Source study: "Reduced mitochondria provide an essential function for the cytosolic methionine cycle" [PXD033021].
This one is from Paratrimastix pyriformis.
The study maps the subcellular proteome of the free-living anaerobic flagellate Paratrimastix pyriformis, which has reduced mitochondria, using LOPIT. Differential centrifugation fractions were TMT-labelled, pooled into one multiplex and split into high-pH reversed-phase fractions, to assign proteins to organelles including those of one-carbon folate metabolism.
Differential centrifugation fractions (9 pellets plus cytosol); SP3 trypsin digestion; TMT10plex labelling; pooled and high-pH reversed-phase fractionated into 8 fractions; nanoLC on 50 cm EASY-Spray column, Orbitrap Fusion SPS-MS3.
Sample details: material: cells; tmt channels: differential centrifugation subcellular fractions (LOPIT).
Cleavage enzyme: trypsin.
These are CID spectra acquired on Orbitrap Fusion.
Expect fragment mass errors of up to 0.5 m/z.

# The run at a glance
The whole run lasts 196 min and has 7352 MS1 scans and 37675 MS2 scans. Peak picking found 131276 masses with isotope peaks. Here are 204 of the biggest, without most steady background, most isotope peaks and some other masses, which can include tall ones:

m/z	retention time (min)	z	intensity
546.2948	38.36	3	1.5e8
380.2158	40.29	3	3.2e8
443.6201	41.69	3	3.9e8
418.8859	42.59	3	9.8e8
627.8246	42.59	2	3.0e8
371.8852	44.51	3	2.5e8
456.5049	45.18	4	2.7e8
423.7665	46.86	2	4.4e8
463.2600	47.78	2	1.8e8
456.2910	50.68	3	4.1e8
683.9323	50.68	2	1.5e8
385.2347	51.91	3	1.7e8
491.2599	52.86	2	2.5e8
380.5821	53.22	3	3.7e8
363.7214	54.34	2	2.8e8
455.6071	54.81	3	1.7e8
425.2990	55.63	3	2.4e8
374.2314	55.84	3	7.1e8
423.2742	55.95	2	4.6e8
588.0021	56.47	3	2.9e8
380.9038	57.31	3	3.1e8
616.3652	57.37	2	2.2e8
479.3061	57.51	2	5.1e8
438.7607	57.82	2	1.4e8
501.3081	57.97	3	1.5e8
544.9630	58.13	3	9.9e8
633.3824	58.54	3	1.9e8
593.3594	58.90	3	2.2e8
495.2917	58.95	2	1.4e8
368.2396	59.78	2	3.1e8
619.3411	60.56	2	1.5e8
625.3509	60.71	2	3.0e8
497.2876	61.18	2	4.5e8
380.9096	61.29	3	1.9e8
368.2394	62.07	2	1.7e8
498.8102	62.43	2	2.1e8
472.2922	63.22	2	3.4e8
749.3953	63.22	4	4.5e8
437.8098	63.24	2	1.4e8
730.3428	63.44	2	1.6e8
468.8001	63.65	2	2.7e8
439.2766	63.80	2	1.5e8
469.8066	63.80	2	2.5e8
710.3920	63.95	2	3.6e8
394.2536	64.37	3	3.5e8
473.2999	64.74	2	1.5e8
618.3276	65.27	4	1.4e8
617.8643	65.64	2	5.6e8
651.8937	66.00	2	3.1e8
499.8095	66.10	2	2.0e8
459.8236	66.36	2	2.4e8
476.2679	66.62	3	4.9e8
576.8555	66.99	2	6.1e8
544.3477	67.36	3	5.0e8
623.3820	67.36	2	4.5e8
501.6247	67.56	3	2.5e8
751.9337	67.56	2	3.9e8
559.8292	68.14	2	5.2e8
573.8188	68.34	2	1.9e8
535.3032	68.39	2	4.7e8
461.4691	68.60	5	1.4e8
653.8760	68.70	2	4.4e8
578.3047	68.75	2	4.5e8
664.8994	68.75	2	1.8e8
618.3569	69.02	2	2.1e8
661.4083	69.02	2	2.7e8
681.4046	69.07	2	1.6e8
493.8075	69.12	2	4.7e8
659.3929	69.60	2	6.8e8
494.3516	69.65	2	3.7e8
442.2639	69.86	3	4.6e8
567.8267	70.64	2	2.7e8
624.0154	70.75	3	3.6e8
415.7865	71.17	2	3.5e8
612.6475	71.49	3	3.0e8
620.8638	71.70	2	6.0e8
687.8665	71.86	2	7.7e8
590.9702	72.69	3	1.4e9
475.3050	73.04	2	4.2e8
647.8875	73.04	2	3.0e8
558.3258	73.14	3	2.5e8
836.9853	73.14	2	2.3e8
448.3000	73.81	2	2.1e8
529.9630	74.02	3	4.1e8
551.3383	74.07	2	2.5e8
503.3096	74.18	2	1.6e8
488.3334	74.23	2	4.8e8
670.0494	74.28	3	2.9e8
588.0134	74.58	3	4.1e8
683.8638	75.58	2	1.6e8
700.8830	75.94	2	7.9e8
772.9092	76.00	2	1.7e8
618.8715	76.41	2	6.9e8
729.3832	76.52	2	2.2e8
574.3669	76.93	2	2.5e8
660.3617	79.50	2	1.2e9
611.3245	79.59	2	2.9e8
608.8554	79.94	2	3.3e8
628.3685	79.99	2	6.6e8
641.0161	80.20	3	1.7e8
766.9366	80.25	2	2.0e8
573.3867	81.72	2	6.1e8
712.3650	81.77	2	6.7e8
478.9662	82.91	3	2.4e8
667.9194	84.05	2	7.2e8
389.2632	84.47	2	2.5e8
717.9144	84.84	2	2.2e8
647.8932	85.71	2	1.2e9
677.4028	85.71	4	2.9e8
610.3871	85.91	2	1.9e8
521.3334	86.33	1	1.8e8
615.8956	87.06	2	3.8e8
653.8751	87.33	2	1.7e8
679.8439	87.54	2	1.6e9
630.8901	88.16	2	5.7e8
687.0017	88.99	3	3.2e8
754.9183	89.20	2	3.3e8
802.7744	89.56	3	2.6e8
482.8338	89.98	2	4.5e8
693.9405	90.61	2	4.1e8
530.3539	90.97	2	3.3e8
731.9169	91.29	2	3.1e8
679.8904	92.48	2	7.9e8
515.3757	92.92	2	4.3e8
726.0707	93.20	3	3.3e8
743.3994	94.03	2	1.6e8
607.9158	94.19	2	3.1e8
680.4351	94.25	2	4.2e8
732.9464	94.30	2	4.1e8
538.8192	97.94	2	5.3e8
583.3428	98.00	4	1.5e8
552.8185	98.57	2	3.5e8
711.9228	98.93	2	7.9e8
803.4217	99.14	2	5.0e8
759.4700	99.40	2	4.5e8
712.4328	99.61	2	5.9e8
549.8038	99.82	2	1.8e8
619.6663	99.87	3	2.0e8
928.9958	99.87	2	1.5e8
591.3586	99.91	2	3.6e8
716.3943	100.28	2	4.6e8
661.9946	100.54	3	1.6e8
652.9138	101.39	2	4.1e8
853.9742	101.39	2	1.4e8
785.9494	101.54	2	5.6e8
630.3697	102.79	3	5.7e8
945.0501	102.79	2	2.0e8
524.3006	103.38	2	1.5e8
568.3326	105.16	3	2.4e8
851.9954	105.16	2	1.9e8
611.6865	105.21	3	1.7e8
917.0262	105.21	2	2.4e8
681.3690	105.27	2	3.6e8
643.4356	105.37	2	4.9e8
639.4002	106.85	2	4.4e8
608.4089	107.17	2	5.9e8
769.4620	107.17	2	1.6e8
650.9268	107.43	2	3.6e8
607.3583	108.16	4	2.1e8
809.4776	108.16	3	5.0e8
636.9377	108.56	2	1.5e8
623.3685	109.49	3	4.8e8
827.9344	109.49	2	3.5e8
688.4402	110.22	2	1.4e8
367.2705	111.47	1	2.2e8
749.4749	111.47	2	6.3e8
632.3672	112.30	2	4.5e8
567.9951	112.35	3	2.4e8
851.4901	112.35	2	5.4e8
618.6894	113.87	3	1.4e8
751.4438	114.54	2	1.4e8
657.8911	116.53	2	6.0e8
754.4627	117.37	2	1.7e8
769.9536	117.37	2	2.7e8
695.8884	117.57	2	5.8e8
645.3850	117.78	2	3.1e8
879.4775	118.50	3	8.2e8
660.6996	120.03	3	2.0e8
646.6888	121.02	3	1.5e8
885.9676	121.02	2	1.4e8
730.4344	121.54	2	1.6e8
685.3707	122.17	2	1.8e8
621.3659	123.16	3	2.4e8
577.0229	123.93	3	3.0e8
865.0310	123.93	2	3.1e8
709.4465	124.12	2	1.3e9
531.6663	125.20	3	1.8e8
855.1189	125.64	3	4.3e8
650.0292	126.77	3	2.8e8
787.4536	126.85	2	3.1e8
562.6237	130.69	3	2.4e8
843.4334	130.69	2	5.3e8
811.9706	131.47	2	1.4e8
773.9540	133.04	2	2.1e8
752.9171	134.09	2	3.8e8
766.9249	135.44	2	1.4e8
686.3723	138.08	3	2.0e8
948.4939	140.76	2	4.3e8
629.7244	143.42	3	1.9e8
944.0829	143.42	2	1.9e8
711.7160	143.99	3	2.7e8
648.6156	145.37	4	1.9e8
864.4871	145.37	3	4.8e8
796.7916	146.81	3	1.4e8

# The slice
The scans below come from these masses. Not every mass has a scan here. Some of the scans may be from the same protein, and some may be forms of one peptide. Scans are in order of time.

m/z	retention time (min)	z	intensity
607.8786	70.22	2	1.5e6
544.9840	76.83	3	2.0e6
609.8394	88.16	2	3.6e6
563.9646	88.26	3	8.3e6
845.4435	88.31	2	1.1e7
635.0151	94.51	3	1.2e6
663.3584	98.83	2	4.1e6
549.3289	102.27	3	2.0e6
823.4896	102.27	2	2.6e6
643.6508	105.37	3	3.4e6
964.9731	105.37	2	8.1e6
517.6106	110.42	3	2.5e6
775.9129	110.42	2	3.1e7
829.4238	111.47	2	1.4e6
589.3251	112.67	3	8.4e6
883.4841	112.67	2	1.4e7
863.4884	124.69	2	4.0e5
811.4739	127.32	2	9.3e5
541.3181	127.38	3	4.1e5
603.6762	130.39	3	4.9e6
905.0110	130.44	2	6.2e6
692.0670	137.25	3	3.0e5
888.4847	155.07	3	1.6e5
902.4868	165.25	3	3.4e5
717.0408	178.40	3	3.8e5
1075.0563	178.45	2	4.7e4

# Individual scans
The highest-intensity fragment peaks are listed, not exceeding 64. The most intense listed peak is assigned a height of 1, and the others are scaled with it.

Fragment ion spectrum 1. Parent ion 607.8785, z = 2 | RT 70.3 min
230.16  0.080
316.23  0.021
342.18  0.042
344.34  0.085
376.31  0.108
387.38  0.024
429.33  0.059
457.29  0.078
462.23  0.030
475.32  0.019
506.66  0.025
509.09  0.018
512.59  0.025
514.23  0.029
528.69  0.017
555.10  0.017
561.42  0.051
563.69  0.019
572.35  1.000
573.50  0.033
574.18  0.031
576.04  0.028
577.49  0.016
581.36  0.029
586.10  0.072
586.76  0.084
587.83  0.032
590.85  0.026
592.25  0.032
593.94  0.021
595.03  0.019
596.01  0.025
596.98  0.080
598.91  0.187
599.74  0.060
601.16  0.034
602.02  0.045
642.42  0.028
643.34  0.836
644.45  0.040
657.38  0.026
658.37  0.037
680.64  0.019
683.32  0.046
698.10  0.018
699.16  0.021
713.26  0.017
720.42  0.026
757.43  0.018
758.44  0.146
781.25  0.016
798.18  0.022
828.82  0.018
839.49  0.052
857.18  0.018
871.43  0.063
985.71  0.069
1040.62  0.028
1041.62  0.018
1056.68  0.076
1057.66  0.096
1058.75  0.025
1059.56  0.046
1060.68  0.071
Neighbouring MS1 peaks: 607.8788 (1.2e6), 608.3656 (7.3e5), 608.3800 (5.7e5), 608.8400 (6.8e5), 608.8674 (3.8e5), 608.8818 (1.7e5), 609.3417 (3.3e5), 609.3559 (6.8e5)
Annotated peaks: 376.31 y1, 475.32 y2, 758.44 y5, 344.34 b1, 839.49 b6, 316.23 a1, 429.33 a2, 572.35 y3 or b3, 643.34 y4 or b4, 598.91 precursor-H2O²⁺
Candidate peptides:
1) (+229.16)-NIDAPVK(+229.16) - firm, 99%

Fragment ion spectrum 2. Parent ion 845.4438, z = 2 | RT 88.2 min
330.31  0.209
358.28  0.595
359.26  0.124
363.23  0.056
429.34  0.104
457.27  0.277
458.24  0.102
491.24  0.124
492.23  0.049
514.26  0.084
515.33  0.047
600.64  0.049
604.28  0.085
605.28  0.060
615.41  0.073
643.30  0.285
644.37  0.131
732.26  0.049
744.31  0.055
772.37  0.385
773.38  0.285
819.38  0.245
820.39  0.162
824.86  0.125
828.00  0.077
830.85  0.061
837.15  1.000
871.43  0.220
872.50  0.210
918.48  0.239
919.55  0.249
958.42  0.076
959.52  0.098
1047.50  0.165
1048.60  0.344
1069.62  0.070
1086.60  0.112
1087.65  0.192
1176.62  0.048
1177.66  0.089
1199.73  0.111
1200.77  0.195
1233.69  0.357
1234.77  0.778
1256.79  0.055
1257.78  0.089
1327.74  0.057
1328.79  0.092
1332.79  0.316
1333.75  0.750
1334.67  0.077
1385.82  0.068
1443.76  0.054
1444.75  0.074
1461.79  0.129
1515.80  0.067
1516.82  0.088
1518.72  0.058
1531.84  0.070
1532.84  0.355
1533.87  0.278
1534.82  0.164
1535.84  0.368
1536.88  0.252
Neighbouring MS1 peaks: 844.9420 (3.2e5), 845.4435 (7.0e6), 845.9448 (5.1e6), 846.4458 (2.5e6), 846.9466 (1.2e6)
Annotated peaks: 363.23 y3, 491.24 y5, 604.28 y6, 732.26 y7, 819.38 y8, 918.48 y9, 1047.50 y10, 1176.62 y11, 1233.69 y12, 1332.79 y13, 358.28 b1, 457.27 b2, 514.26 b3, 643.30 b4, 772.37 b5, 871.43 b6, 958.42 b7, 1086.60 b8, 1199.73 b9, 1256.79 b10, 1327.74 b11, 1515.80 b13, 1069.62 b8-NH3, 330.31 a1, 429.34 a2, 615.41 a4, 744.31 a5, 359.26 b1 13C, 458.24 b2 13C, 492.23 y5 13C, 644.37 b4 13C, 820.39 y8 13C
Candidate peptides:
1) (+229.16)-QVGEEVSQLGAGMR - firm, 99%

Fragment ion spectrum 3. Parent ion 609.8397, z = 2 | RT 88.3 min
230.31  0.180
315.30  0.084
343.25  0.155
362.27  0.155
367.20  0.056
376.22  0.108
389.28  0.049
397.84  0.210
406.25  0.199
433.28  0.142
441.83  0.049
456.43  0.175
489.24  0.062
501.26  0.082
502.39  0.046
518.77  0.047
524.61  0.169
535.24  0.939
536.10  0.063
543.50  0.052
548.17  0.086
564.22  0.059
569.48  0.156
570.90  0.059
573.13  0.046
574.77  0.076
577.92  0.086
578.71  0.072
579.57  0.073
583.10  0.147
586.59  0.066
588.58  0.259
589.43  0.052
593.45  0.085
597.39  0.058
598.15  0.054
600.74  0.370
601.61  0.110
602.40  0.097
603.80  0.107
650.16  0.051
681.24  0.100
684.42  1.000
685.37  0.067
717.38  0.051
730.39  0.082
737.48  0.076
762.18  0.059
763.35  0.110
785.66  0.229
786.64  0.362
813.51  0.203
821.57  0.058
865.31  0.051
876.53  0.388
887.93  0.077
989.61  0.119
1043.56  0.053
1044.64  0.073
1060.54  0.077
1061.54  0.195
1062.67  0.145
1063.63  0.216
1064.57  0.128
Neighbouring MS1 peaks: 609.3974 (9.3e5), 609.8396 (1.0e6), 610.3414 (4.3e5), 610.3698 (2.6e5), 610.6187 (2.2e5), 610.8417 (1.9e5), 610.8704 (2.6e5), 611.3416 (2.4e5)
Annotated peaks: 406.25 y3, 535.24 y4, 763.35 y6, 876.53 y7, 343.25 b1, 456.43 b2, 569.48 b3, 684.42 b4, 813.51 b5, 1044.64 b7, 315.30 a1, 600.74 precursor-H2O²⁺, 536.10 y4 13C, 685.37 b4 13C
Candidate peptides:
1) (+229.16)-LLLDEC(+57.02)AR - firm, 99%

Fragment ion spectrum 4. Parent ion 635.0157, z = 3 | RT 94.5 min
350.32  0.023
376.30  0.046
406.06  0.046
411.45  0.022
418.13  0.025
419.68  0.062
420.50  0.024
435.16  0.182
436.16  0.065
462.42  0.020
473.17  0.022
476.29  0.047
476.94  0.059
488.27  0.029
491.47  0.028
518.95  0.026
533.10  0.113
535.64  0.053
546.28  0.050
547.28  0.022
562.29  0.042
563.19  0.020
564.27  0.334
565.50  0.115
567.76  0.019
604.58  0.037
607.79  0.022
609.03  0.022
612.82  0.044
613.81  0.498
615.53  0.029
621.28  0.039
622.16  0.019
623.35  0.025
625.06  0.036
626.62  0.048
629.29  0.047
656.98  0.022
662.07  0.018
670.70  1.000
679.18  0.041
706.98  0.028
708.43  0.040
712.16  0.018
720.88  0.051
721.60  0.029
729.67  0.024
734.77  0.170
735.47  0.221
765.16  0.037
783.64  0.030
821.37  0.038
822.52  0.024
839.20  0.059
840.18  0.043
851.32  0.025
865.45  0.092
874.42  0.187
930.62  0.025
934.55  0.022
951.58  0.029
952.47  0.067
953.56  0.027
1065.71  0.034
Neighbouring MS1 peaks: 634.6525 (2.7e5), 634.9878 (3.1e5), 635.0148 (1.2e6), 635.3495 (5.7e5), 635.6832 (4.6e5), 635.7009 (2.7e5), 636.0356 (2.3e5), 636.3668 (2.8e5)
Annotated peaks: 435.16 y3, 564.27 y4, 679.18 y5, 839.20 y6, 952.47 y7, 951.58 b6, 670.70 b9²⁺, 734.77 b10²⁺, 865.45 b12²⁺, 546.28 y4-H2O, 533.10 b7²⁺ or y8²⁺, 436.16 y3 13C, 953.56 y7 13C
Candidate peptides:
1) (+229.16)-ERPILILC(+57.02)DEPYR - firm, 99%

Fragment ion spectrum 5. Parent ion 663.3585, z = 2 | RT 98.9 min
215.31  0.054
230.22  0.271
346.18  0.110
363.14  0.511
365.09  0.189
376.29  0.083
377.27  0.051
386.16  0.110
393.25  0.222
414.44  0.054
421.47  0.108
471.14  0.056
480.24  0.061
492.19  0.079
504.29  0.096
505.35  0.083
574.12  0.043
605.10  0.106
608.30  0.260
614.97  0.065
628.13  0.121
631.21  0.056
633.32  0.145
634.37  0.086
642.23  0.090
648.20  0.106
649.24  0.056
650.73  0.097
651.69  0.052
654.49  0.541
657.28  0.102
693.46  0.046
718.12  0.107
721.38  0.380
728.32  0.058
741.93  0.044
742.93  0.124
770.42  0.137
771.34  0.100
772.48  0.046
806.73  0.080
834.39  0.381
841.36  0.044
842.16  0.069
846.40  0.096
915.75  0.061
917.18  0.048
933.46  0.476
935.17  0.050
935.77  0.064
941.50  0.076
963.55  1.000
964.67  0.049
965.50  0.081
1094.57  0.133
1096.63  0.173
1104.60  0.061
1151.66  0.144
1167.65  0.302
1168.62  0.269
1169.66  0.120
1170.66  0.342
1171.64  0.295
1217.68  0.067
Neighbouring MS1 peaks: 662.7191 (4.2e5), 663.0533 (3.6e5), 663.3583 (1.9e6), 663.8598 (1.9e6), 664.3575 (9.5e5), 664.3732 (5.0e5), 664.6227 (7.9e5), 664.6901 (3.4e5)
Annotated peaks: 363.14 y3, 492.19 y4, 846.40 y7, 933.46 y8, 393.25 b1, 480.24 b2, 608.30 b3, 721.38 b4, 834.39 b5, 963.55 b6, 1094.57 b7, 1151.66 b8, 346.18 y3-NH3, 365.09 a1, 693.46 a4, 654.49 precursor-H2O²⁺, 964.67 b6 13C
Candidate peptides:
1) (+229.16)-YSQLLEMGR - firm, 99%

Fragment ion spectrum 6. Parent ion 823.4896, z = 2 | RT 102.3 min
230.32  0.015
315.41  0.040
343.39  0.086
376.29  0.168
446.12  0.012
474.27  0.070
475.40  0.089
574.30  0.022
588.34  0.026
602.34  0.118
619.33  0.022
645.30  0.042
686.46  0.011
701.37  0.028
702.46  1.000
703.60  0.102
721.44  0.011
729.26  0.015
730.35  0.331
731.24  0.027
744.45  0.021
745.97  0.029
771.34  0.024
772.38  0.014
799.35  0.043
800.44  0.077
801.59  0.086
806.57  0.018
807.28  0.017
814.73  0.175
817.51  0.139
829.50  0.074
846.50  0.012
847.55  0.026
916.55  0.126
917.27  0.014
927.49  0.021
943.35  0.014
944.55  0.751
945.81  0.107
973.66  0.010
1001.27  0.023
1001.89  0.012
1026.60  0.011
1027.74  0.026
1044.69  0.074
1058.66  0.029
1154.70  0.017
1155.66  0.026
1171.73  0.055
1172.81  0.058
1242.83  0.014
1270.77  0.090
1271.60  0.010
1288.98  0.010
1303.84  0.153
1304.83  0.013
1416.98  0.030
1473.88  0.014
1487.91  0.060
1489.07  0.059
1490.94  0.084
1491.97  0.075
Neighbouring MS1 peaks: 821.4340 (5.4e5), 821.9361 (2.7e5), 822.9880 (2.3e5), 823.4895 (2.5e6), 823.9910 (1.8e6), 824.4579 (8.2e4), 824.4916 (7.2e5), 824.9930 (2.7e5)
Annotated peaks: 376.29 y1, 475.40 y2, 588.34 y3, 702.46 y5, 817.51 y6, 916.55 y7, 1044.69 y8, 1172.81 y9, 1303.84 y10, 343.39 b1, 474.27 b2, 602.34 b3, 730.35 b4, 829.50 b5, 944.55 b6, 1058.66 b8, 1171.73 b9, 1270.77 b10, 800.44 y6-NH3, 1027.74 y8-NH3, 1155.66 y9-NH3, 927.49 b6-NH3, 315.41 a1, 574.30 a3, 801.59 a5, 814.73 precursor-H2O²⁺, 703.60 y5 13C, 731.24 b4 13C, 1271.60 b10 13C, 1304.83 y10 13C
Candidate peptides:
1) (+229.16)-IMQQVN(+0.98)GGLVK(+229.16) - firm, 99%

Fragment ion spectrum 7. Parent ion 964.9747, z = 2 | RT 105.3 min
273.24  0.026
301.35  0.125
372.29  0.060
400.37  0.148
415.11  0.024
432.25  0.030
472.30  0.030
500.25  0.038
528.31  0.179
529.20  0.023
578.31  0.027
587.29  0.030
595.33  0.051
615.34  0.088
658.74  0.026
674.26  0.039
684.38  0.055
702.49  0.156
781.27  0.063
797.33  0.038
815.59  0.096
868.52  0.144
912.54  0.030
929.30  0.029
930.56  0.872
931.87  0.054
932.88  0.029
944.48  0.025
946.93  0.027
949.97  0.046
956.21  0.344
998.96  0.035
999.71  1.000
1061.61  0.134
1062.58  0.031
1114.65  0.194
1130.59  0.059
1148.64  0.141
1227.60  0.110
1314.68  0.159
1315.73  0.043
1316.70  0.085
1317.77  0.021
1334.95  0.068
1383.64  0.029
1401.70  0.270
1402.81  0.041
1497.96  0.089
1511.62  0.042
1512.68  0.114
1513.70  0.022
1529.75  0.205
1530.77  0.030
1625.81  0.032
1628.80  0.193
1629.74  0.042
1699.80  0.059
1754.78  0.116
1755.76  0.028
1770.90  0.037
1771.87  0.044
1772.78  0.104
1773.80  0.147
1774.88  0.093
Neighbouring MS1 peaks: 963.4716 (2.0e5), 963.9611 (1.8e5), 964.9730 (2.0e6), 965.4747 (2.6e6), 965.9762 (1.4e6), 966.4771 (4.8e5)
Annotated peaks: 432.25 y3, 595.33 y4, 868.52 y6, 999.71 y7, 1114.65 y8, 1227.60 y9, 1314.68 y10, 1401.70 y11, 1529.75 y12, 1628.80 y13, 301.35 b1, 400.37 b2, 528.31 b3, 615.34 b4, 702.49 b5, 815.59 b6, 930.56 b7, 1061.61 b8, 1148.64 b9, 1497.96 b11, 1625.81 b12, 1754.78 b13, 578.31 y4-NH3, 1383.64 y11-H2O, 1512.68 y12-NH3, 684.38 b5-H2O, 912.54 b7-H2O, 1130.59 b9-H2O, 1316.70 b10-H2O, 273.24 a1, 372.29 a2, 956.21 precursor-H2O²⁺, 529.20 b3 13C, 1062.58 b8 13C, 1315.73 y10 13C, 1402.81 y11 13C, 1513.70 y12-NH3 13C, 1530.77 y12 13C, 1629.74 y13 13C, 1755.76 b13 13C
Candidate peptides:
1) (+229.16)-AVQSSIDMSWYQER - firm, 99%

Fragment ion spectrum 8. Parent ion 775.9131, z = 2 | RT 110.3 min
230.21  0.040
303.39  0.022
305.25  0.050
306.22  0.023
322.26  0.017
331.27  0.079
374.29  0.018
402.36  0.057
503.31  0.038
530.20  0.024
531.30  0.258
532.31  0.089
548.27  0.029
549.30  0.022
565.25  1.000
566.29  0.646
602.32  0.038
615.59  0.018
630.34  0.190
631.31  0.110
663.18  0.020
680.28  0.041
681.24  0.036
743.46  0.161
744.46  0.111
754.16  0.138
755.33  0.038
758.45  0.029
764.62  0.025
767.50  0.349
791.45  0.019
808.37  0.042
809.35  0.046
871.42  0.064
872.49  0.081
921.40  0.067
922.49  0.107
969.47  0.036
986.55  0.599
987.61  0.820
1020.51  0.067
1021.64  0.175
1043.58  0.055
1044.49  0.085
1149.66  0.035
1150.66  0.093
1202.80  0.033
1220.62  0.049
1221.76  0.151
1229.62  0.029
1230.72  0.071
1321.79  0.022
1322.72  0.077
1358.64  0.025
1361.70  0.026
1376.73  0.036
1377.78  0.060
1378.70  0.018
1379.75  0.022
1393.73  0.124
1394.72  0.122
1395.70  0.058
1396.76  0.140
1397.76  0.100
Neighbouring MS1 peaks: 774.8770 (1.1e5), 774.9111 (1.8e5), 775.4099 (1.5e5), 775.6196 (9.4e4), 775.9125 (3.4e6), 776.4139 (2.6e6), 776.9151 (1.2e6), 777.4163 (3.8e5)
Annotated peaks: 322.26 y2, 565.25 y4, 680.28 y5, 808.37 y6, 921.40 y7, 1020.51 y8, 1149.66 y9, 1220.62 y10, 331.27 b1, 402.36 b2, 531.30 b3, 630.34 b4, 743.46 b5, 871.42 b6, 986.55 b7, 1043.58 b8, 1229.62 b9, 1376.73 b10, 305.25 y2-NH3, 548.27 y4-NH3, 791.45 y6-NH3, 969.47 b7-NH3, 1358.64 b10-H2O, 374.29 a2, 503.31 a3, 532.31 b3 13C
Candidate peptides:
1) (+229.16)-TAEVIQDGWFR - firm, 99%

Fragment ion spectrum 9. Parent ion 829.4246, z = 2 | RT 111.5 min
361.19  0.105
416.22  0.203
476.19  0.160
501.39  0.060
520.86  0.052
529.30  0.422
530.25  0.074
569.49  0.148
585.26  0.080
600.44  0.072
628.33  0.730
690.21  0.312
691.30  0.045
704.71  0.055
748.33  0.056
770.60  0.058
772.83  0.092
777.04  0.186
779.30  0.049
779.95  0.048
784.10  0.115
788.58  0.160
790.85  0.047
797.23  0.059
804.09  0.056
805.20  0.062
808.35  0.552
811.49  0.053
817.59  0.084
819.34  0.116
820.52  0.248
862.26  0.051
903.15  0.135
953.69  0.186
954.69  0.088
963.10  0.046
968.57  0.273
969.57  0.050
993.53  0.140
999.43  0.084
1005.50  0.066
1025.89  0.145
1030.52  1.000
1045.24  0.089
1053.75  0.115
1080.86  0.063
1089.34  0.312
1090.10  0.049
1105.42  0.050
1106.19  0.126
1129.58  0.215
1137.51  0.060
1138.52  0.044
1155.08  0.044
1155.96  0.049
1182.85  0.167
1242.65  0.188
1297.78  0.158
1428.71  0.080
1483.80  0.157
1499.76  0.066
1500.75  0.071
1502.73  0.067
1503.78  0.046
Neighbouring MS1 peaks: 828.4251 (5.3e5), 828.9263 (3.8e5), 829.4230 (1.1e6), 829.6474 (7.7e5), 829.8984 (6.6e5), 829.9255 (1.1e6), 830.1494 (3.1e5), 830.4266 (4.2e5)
Annotated peaks: 361.19 y3, 476.19 y4, 690.21 y6, 805.20 y7, 862.26 y8, 1030.52 y10, 1129.58 y11, 1242.65 y12, 416.22 b1, 529.30 b2, 628.33 b3, 968.57 b7, 1182.85 b9, 1297.78 b10, 1483.80 b12, 501.39 a2, 600.44 a3, 820.52 precursor-H2O²⁺, 530.25 b2 13C, 691.30 y6 13C, 969.57 b7 13C
Candidate peptides:
1) (+229.16)-WLVPAGDVDDADR - firm, 99%

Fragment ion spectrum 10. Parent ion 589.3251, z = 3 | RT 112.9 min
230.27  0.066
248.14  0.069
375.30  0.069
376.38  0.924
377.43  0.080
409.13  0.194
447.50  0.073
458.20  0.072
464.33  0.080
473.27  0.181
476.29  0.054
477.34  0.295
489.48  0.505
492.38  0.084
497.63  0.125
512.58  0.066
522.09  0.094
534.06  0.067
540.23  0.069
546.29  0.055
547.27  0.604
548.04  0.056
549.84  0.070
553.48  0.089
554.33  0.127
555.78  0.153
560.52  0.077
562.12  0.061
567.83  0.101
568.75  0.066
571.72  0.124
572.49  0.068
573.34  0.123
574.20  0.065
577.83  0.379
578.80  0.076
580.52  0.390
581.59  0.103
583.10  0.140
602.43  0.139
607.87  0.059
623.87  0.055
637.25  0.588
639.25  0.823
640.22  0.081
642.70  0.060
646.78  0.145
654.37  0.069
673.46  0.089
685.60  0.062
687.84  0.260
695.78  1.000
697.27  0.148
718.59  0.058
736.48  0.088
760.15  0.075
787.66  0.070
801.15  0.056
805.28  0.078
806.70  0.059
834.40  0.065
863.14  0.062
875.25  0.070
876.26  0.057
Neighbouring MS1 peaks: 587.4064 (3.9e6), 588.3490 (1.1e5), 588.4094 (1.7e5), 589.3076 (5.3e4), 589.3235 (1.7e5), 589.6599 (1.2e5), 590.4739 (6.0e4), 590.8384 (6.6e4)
Annotated peaks: 376.38 y1, 489.48 y2, 602.43 y3, 673.46 y4, 447.50 b2, 497.63 b7²⁺, 547.27 b8²⁺, 583.10 b9²⁺, 639.25 b10²⁺, 695.78 b11²⁺, 377.43 y1 13C
Candidate peptides:
1) (+229.16)-GC(+57.02)TDAEMVAILK(+229.16) - good, 90%

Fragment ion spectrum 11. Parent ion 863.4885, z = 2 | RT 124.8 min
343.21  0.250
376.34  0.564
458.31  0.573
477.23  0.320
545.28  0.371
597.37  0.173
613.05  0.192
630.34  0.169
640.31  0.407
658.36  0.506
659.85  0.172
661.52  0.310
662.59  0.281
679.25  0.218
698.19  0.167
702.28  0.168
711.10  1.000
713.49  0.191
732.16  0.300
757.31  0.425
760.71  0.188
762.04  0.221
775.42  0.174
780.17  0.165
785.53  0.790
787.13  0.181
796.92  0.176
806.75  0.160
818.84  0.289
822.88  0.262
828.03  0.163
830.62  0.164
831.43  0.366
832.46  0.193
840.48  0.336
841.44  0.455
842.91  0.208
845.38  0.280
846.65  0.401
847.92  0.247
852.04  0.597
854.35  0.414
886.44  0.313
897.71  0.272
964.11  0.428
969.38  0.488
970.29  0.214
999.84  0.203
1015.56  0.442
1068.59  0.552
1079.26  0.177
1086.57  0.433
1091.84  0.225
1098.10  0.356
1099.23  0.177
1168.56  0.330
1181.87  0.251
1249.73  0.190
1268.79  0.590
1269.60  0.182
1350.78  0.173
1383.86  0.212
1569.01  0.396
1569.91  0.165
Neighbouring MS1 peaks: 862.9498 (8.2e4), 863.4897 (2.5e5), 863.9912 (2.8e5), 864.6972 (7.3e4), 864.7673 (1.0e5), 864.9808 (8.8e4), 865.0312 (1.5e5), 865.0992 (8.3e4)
Annotated peaks: 376.34 y1, 477.23 y2, 640.31 y3, 840.48 y5, 969.38 y6, 1068.59 y7, 1268.79 y9, 343.21 b1, 458.31 b2, 545.28 b3, 658.36 b4, 757.31 b5, 886.44 b6, 1015.56 b7, 1086.57 b8, 1249.73 b9, 1350.78 b10, 630.34 a4, 854.35 precursor-H2O²⁺, 970.29 y6 13C, 1269.60 y9 13C
Candidate peptides:
1) (+229.16)-LDSLVEEAYTK(+229.16) - firm, 99%

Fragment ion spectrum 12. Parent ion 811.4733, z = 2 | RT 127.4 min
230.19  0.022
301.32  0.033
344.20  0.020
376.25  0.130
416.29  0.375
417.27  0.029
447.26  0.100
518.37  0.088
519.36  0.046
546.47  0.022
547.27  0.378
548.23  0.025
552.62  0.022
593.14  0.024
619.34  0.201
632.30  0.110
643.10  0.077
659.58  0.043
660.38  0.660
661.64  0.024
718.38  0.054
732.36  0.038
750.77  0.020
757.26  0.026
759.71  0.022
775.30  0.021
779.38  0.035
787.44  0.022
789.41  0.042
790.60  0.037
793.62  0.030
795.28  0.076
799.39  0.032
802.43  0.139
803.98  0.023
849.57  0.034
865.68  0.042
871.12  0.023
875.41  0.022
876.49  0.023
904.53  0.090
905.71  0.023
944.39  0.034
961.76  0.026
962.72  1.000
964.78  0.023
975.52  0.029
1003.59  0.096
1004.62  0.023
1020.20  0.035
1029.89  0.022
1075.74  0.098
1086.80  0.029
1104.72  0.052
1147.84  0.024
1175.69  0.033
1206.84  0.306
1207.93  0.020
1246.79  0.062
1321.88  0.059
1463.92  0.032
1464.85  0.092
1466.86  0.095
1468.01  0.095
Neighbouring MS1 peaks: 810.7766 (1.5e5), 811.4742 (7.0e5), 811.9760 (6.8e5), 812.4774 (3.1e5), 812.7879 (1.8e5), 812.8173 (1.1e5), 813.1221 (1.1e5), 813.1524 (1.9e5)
Annotated peaks: 376.25 y1, 447.26 y2, 518.37 y3, 619.34 y4, 718.38 y5, 865.68 y6, 962.72 y7, 1075.74 y8, 1206.84 y9, 1321.88 y10, 661.64 y10²⁺, 301.32 b1, 416.29 b2, 547.27 b3, 660.38 b4, 757.26 b5, 904.53 b6, 1003.59 b7, 1104.72 b8, 1175.69 b9, 1246.79 b10, 632.30 a4, 876.49 a6, 802.43 precursor-H2O²⁺, 417.27 b2 13C, 548.23 b3 13C, 905.71 b6 13C, 1004.62 b7 13C, 1207.93 y9 13C
Candidate peptides:
1) (+229.16)-ADMLPFVTAAK(+229.16) - firm, 99%

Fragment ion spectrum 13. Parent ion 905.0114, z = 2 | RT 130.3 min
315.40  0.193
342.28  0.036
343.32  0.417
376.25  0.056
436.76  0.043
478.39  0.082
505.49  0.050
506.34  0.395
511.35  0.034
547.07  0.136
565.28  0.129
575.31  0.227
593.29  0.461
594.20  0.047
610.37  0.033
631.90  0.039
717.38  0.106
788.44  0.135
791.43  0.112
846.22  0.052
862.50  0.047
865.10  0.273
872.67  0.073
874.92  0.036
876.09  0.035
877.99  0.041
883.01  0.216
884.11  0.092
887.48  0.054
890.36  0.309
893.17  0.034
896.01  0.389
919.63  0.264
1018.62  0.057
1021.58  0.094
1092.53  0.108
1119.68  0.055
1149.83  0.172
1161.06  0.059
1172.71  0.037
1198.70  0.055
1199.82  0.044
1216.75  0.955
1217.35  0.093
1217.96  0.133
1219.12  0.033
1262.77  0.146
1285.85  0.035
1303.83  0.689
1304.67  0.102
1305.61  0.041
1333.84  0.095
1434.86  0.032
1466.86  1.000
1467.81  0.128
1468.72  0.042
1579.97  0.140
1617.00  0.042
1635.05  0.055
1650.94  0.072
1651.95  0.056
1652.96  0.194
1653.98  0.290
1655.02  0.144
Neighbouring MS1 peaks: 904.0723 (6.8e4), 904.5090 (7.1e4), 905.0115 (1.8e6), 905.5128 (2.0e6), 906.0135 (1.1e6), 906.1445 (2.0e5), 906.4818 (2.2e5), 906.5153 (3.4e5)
Annotated peaks: 717.38 y7, 788.44 y8, 919.63 y9, 1018.62 y10, 1119.68 y11, 1216.75 y12, 1303.83 y13, 1466.86 y14, 343.32 b1, 506.34 b2, 593.29 b3, 791.43 b5, 890.36 b6, 1021.58 b7, 1092.53 b8, 1149.83 b9, 1262.77 b10, 1333.84 b11, 1434.86 b12, 1635.05 b14, 1198.70 y12-H2O, 1285.85 y13-H2O, 575.31 b3-H2O, 872.67 b6-H2O, 1617.00 b14-H2O, 315.40 a1, 478.39 a2, 565.28 a3, 862.50 a6, 896.01 precursor-H2O²⁺, 594.20 b3 13C, 1304.67 y13 13C, 1467.81 y14 13C
Candidate peptides:
1) (+229.16)-IYSPTVMAGIATSLR - firm, 99%

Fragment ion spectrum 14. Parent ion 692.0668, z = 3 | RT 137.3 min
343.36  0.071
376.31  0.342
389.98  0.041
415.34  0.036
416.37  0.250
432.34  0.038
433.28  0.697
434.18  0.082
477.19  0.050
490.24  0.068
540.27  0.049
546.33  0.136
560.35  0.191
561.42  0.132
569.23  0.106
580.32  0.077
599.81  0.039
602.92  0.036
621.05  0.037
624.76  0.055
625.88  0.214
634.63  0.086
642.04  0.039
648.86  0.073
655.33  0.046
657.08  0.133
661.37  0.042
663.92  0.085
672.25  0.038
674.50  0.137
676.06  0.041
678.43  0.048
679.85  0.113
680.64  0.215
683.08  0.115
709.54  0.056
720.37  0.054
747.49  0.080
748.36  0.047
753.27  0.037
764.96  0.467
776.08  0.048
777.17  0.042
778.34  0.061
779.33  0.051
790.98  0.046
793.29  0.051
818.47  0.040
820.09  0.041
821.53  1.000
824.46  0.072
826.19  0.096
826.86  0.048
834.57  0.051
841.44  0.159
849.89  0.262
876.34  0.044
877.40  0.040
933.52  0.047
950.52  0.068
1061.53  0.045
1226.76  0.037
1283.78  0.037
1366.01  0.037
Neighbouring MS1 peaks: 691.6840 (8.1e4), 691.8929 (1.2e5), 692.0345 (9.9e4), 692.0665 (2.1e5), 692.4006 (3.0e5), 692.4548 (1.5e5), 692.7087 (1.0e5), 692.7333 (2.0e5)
Annotated peaks: 376.31 y1, 433.28 y2, 546.33 y3, 709.54 y4, 824.46 y5, 416.37 b2, 569.23 b9²⁺, 625.88 b10²⁺, 764.96 b12²⁺, 821.53 b13²⁺, 849.89 b14²⁺, 415.34 y2-H2O, 560.35 b9-H2O²⁺, 674.50 b11-H2O²⁺, 841.44 b14-H2O²⁺ or b14-NH3²⁺, 434.18 y2 13C
Candidate peptides:
1) (+229.16)-SVPPSEPTLLDYLGK(+229.16) - firm, 99%

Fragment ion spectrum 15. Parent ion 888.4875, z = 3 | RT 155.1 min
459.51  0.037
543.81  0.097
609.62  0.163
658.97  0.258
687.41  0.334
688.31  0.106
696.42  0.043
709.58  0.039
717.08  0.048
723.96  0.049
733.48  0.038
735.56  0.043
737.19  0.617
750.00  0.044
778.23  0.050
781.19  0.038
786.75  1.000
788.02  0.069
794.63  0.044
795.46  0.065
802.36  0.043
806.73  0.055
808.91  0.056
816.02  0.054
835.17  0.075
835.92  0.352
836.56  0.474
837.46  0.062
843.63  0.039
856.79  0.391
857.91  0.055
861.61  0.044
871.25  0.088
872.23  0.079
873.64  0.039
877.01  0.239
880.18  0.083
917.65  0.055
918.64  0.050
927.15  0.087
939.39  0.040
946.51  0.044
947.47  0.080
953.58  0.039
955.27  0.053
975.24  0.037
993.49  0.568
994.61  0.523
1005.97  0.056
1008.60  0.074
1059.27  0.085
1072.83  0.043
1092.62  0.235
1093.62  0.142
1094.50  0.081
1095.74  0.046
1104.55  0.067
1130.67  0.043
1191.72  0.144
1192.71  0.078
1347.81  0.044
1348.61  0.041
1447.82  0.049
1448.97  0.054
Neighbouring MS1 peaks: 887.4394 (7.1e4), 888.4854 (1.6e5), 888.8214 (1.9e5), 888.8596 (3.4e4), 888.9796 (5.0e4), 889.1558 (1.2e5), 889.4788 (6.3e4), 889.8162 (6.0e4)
Annotated peaks: 993.49 y8, 1092.62 y9, 1191.72 y10, 1347.81 y12, 723.96 y13²⁺, 816.02 y15²⁺, 946.51 b7, 1104.55 b9, 609.62 b10²⁺, 658.97 b11²⁺, 687.41 b12²⁺, 737.19 b13²⁺, 786.75 b14²⁺, 835.92 b15²⁺, 1093.62 y9 13C, 1192.71 y10 13C
Candidate peptides:
1) (+229.16)-VYGQPTASALVGVVVPDYC(+57.02)GLLR - good, 90%

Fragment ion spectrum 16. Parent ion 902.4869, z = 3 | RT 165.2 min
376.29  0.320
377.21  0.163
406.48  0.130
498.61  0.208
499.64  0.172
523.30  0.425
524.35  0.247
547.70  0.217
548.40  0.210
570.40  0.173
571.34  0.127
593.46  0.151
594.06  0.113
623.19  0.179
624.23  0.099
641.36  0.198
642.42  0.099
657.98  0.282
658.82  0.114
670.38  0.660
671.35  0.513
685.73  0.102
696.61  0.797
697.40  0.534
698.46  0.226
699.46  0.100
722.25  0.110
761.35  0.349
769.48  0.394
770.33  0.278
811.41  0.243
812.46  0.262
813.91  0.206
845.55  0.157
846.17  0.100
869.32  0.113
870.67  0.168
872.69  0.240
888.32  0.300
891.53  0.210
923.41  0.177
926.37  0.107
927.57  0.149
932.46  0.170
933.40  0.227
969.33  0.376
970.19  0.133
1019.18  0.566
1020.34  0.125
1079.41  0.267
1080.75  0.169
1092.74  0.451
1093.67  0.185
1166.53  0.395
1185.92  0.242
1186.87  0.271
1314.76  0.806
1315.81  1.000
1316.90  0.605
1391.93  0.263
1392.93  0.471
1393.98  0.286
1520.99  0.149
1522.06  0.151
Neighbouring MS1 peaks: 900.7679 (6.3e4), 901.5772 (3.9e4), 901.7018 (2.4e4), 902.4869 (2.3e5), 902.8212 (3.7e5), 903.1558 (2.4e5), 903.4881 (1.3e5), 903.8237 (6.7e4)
Annotated peaks: 376.29 y1, 523.30 y2, 670.38 y3, 769.48 y4, 932.46 y5, 696.61 y10²⁺, 761.35 y11²⁺, 570.40 b4, 641.36 b5, 811.41 b7, 593.46 b10²⁺, 1314.76 b11, 657.98 b11²⁺, 813.91 b15²⁺, 969.33 b17²⁺, 642.42 b5 13C
Candidate peptides:
1) (+229.16)-AVVAAGLDC(+57.02)VEPSGAFYVFFK(+229.16) - firm, 99%

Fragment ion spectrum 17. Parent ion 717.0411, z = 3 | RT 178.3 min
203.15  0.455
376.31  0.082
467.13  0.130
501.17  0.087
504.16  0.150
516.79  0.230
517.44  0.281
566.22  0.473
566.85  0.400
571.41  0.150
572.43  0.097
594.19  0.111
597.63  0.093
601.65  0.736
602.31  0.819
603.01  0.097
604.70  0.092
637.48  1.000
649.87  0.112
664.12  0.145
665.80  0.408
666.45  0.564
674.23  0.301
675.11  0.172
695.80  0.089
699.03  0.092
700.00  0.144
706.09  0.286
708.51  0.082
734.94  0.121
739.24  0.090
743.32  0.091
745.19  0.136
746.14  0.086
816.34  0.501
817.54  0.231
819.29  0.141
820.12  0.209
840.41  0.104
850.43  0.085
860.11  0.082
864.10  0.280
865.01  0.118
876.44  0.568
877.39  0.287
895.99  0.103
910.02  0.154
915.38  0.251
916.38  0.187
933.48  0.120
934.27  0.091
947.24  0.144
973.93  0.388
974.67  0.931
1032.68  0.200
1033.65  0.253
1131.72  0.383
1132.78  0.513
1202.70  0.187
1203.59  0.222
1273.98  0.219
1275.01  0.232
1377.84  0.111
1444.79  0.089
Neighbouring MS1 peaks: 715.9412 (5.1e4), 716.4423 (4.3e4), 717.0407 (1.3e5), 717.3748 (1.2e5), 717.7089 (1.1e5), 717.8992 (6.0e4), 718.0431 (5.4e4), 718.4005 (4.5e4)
Annotated peaks: 203.15 y2, 706.09 y6, 819.29 y7, 876.44 y8, 571.41 b3, 933.48 b6, 1032.68 b7, 1131.72 b8, 1202.70 b9, 602.31 b9²⁺, 637.48 b10²⁺, 665.80 b11²⁺, 860.11 b14²⁺, 973.93 b16²⁺, 877.39 y8 13C
Candidate peptides:
1) (+229.16)-DLIYQAVVAAGLDC(+57.02)VEPS - firm, 99%

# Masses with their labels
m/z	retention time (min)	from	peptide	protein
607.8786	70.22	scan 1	(+229.16)-NIDAPVK(+229.16)	GTP-eEF1A C-terminal domain-containing protein (A0ABQ8UFR9)
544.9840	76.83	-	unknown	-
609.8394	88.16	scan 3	(+229.16)-LLLDEC(+57.02)AR	Long chain acyl-CoA synthetase 7 (A0ABQ8UMS4)
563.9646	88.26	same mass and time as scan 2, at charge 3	(+229.16)-QVGEEVSQLGAGMR	Long chain acyl-CoA synthetase 7 (A0ABQ8UMS4)
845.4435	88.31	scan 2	(+229.16)-QVGEEVSQLGAGMR	Long chain acyl-CoA synthetase 7 (A0ABQ8UMS4)
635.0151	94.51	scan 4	(+229.16)-ERPILILC(+57.02)DEPYR	Aspartate aminotransferase (A0ABQ8U9X9)
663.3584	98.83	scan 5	(+229.16)-YSQLLEMGR	Long chain acyl-CoA synthetase 7 (A0ABQ8UMS4)
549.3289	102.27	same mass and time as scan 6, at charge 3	(+229.16)-IMQQVN(+0.98)GGLVK(+229.16)	Long chain acyl-CoA synthetase 7 (A0ABQ8UMS4)
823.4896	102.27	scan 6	(+229.16)-IMQQVN(+0.98)GGLVK(+229.16)	Long chain acyl-CoA synthetase 7 (A0ABQ8UMS4)
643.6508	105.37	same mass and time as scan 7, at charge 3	(+229.16)-AVQSSIDMSWYQER	Aspartate aminotransferase (A0ABQ8U9X9)
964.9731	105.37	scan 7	(+229.16)-AVQSSIDMSWYQER	Aspartate aminotransferase (A0ABQ8U9X9)
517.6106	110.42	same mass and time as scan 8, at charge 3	(+229.16)-TAEVIQDGWFR	Long chain acyl-CoA synthetase 7 (A0ABQ8UMS4)
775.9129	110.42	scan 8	(+229.16)-TAEVIQDGWFR	Long chain acyl-CoA synthetase 7 (A0ABQ8UMS4)
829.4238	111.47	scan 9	(+229.16)-WLVPAGDVDDADR	GTP-eEF1A C-terminal domain-containing protein (A0ABQ8UFR9)
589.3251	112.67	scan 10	(+229.16)-GC(+57.02)TDAEMVAILK(+229.16)	Aspartate aminotransferase (A0ABQ8U9X9)
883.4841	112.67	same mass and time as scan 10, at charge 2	(+229.16)-GC(+57.02)TDAEMVAILK(+229.16)	Aspartate aminotransferase (A0ABQ8U9X9)
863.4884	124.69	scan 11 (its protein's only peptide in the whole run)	(+229.16)-LDSLVEEAYTK(+229.16)	Group XV phospholipase A2 (A0ABQ8UTP1) (rests on one peptide)
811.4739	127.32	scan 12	(+229.16)-ADMLPFVTAAK(+229.16)	Long chain acyl-CoA synthetase 7 (A0ABQ8UMS4)
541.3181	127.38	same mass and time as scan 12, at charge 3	(+229.16)-ADMLPFVTAAK(+229.16)	Long chain acyl-CoA synthetase 7 (A0ABQ8UMS4)
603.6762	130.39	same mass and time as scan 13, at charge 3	(+229.16)-IYSPTVMAGIATSLR	Aspartate aminotransferase (A0ABQ8U9X9)
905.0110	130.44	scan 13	(+229.16)-IYSPTVMAGIATSLR	Aspartate aminotransferase (A0ABQ8U9X9)
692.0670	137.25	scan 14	(+229.16)-SVPPSEPTLLDYLGK(+229.16)	GTP-eEF1A C-terminal domain-containing protein (A0ABQ8UFR9)
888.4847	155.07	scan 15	(+229.16)-VYGQPTASALVGVVVPDYC(+57.02)GLLR	Long chain acyl-CoA synthetase 7 (A0ABQ8UMS4)
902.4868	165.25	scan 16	(+229.16)-AVVAAGLDC(+57.02)VEPSGAFYVFFK(+229.16)	Aspartate aminotransferase (A0ABQ8U9X9)
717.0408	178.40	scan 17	(+229.16)-DLIYQAVVAAGLDC(+57.02)VEPS	Aspartate aminotransferase (A0ABQ8U9X9)
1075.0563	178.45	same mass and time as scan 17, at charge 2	(+229.16)-DLIYQAVVAAGLDC(+57.02)VEPS	Aspartate aminotransferase (A0ABQ8U9X9)

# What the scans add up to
- Scans 1, 9 and 14: 3 peptides of GTP-eEF1A C-terminal domain-containing protein (PAPYR_13541, A0ABQ8UFR9). These scans cover residues 289-303, 310-316 and 485-497 of its 642 residues.
- Scans 2, 3, 5, 6, 8, 12 and 15: 7 peptides of Long chain acyl-CoA synthetase 7 (PAPYR_3530, A0ABQ8UMS4). These scans cover residues 82-95, 157-167, 197-205, 325-335, 519-529, 584-606 and 653-660 of its 1766 residues.
- Scans 4, 7, 10, 13, 16 and 17: 6 peptides of Aspartate aminotransferase (PAPYR_10342, A0ABQ8U9X9). These scans cover residues 208-220, 265-279, 297-310, 312-337 and 341-352 of its 414 residues.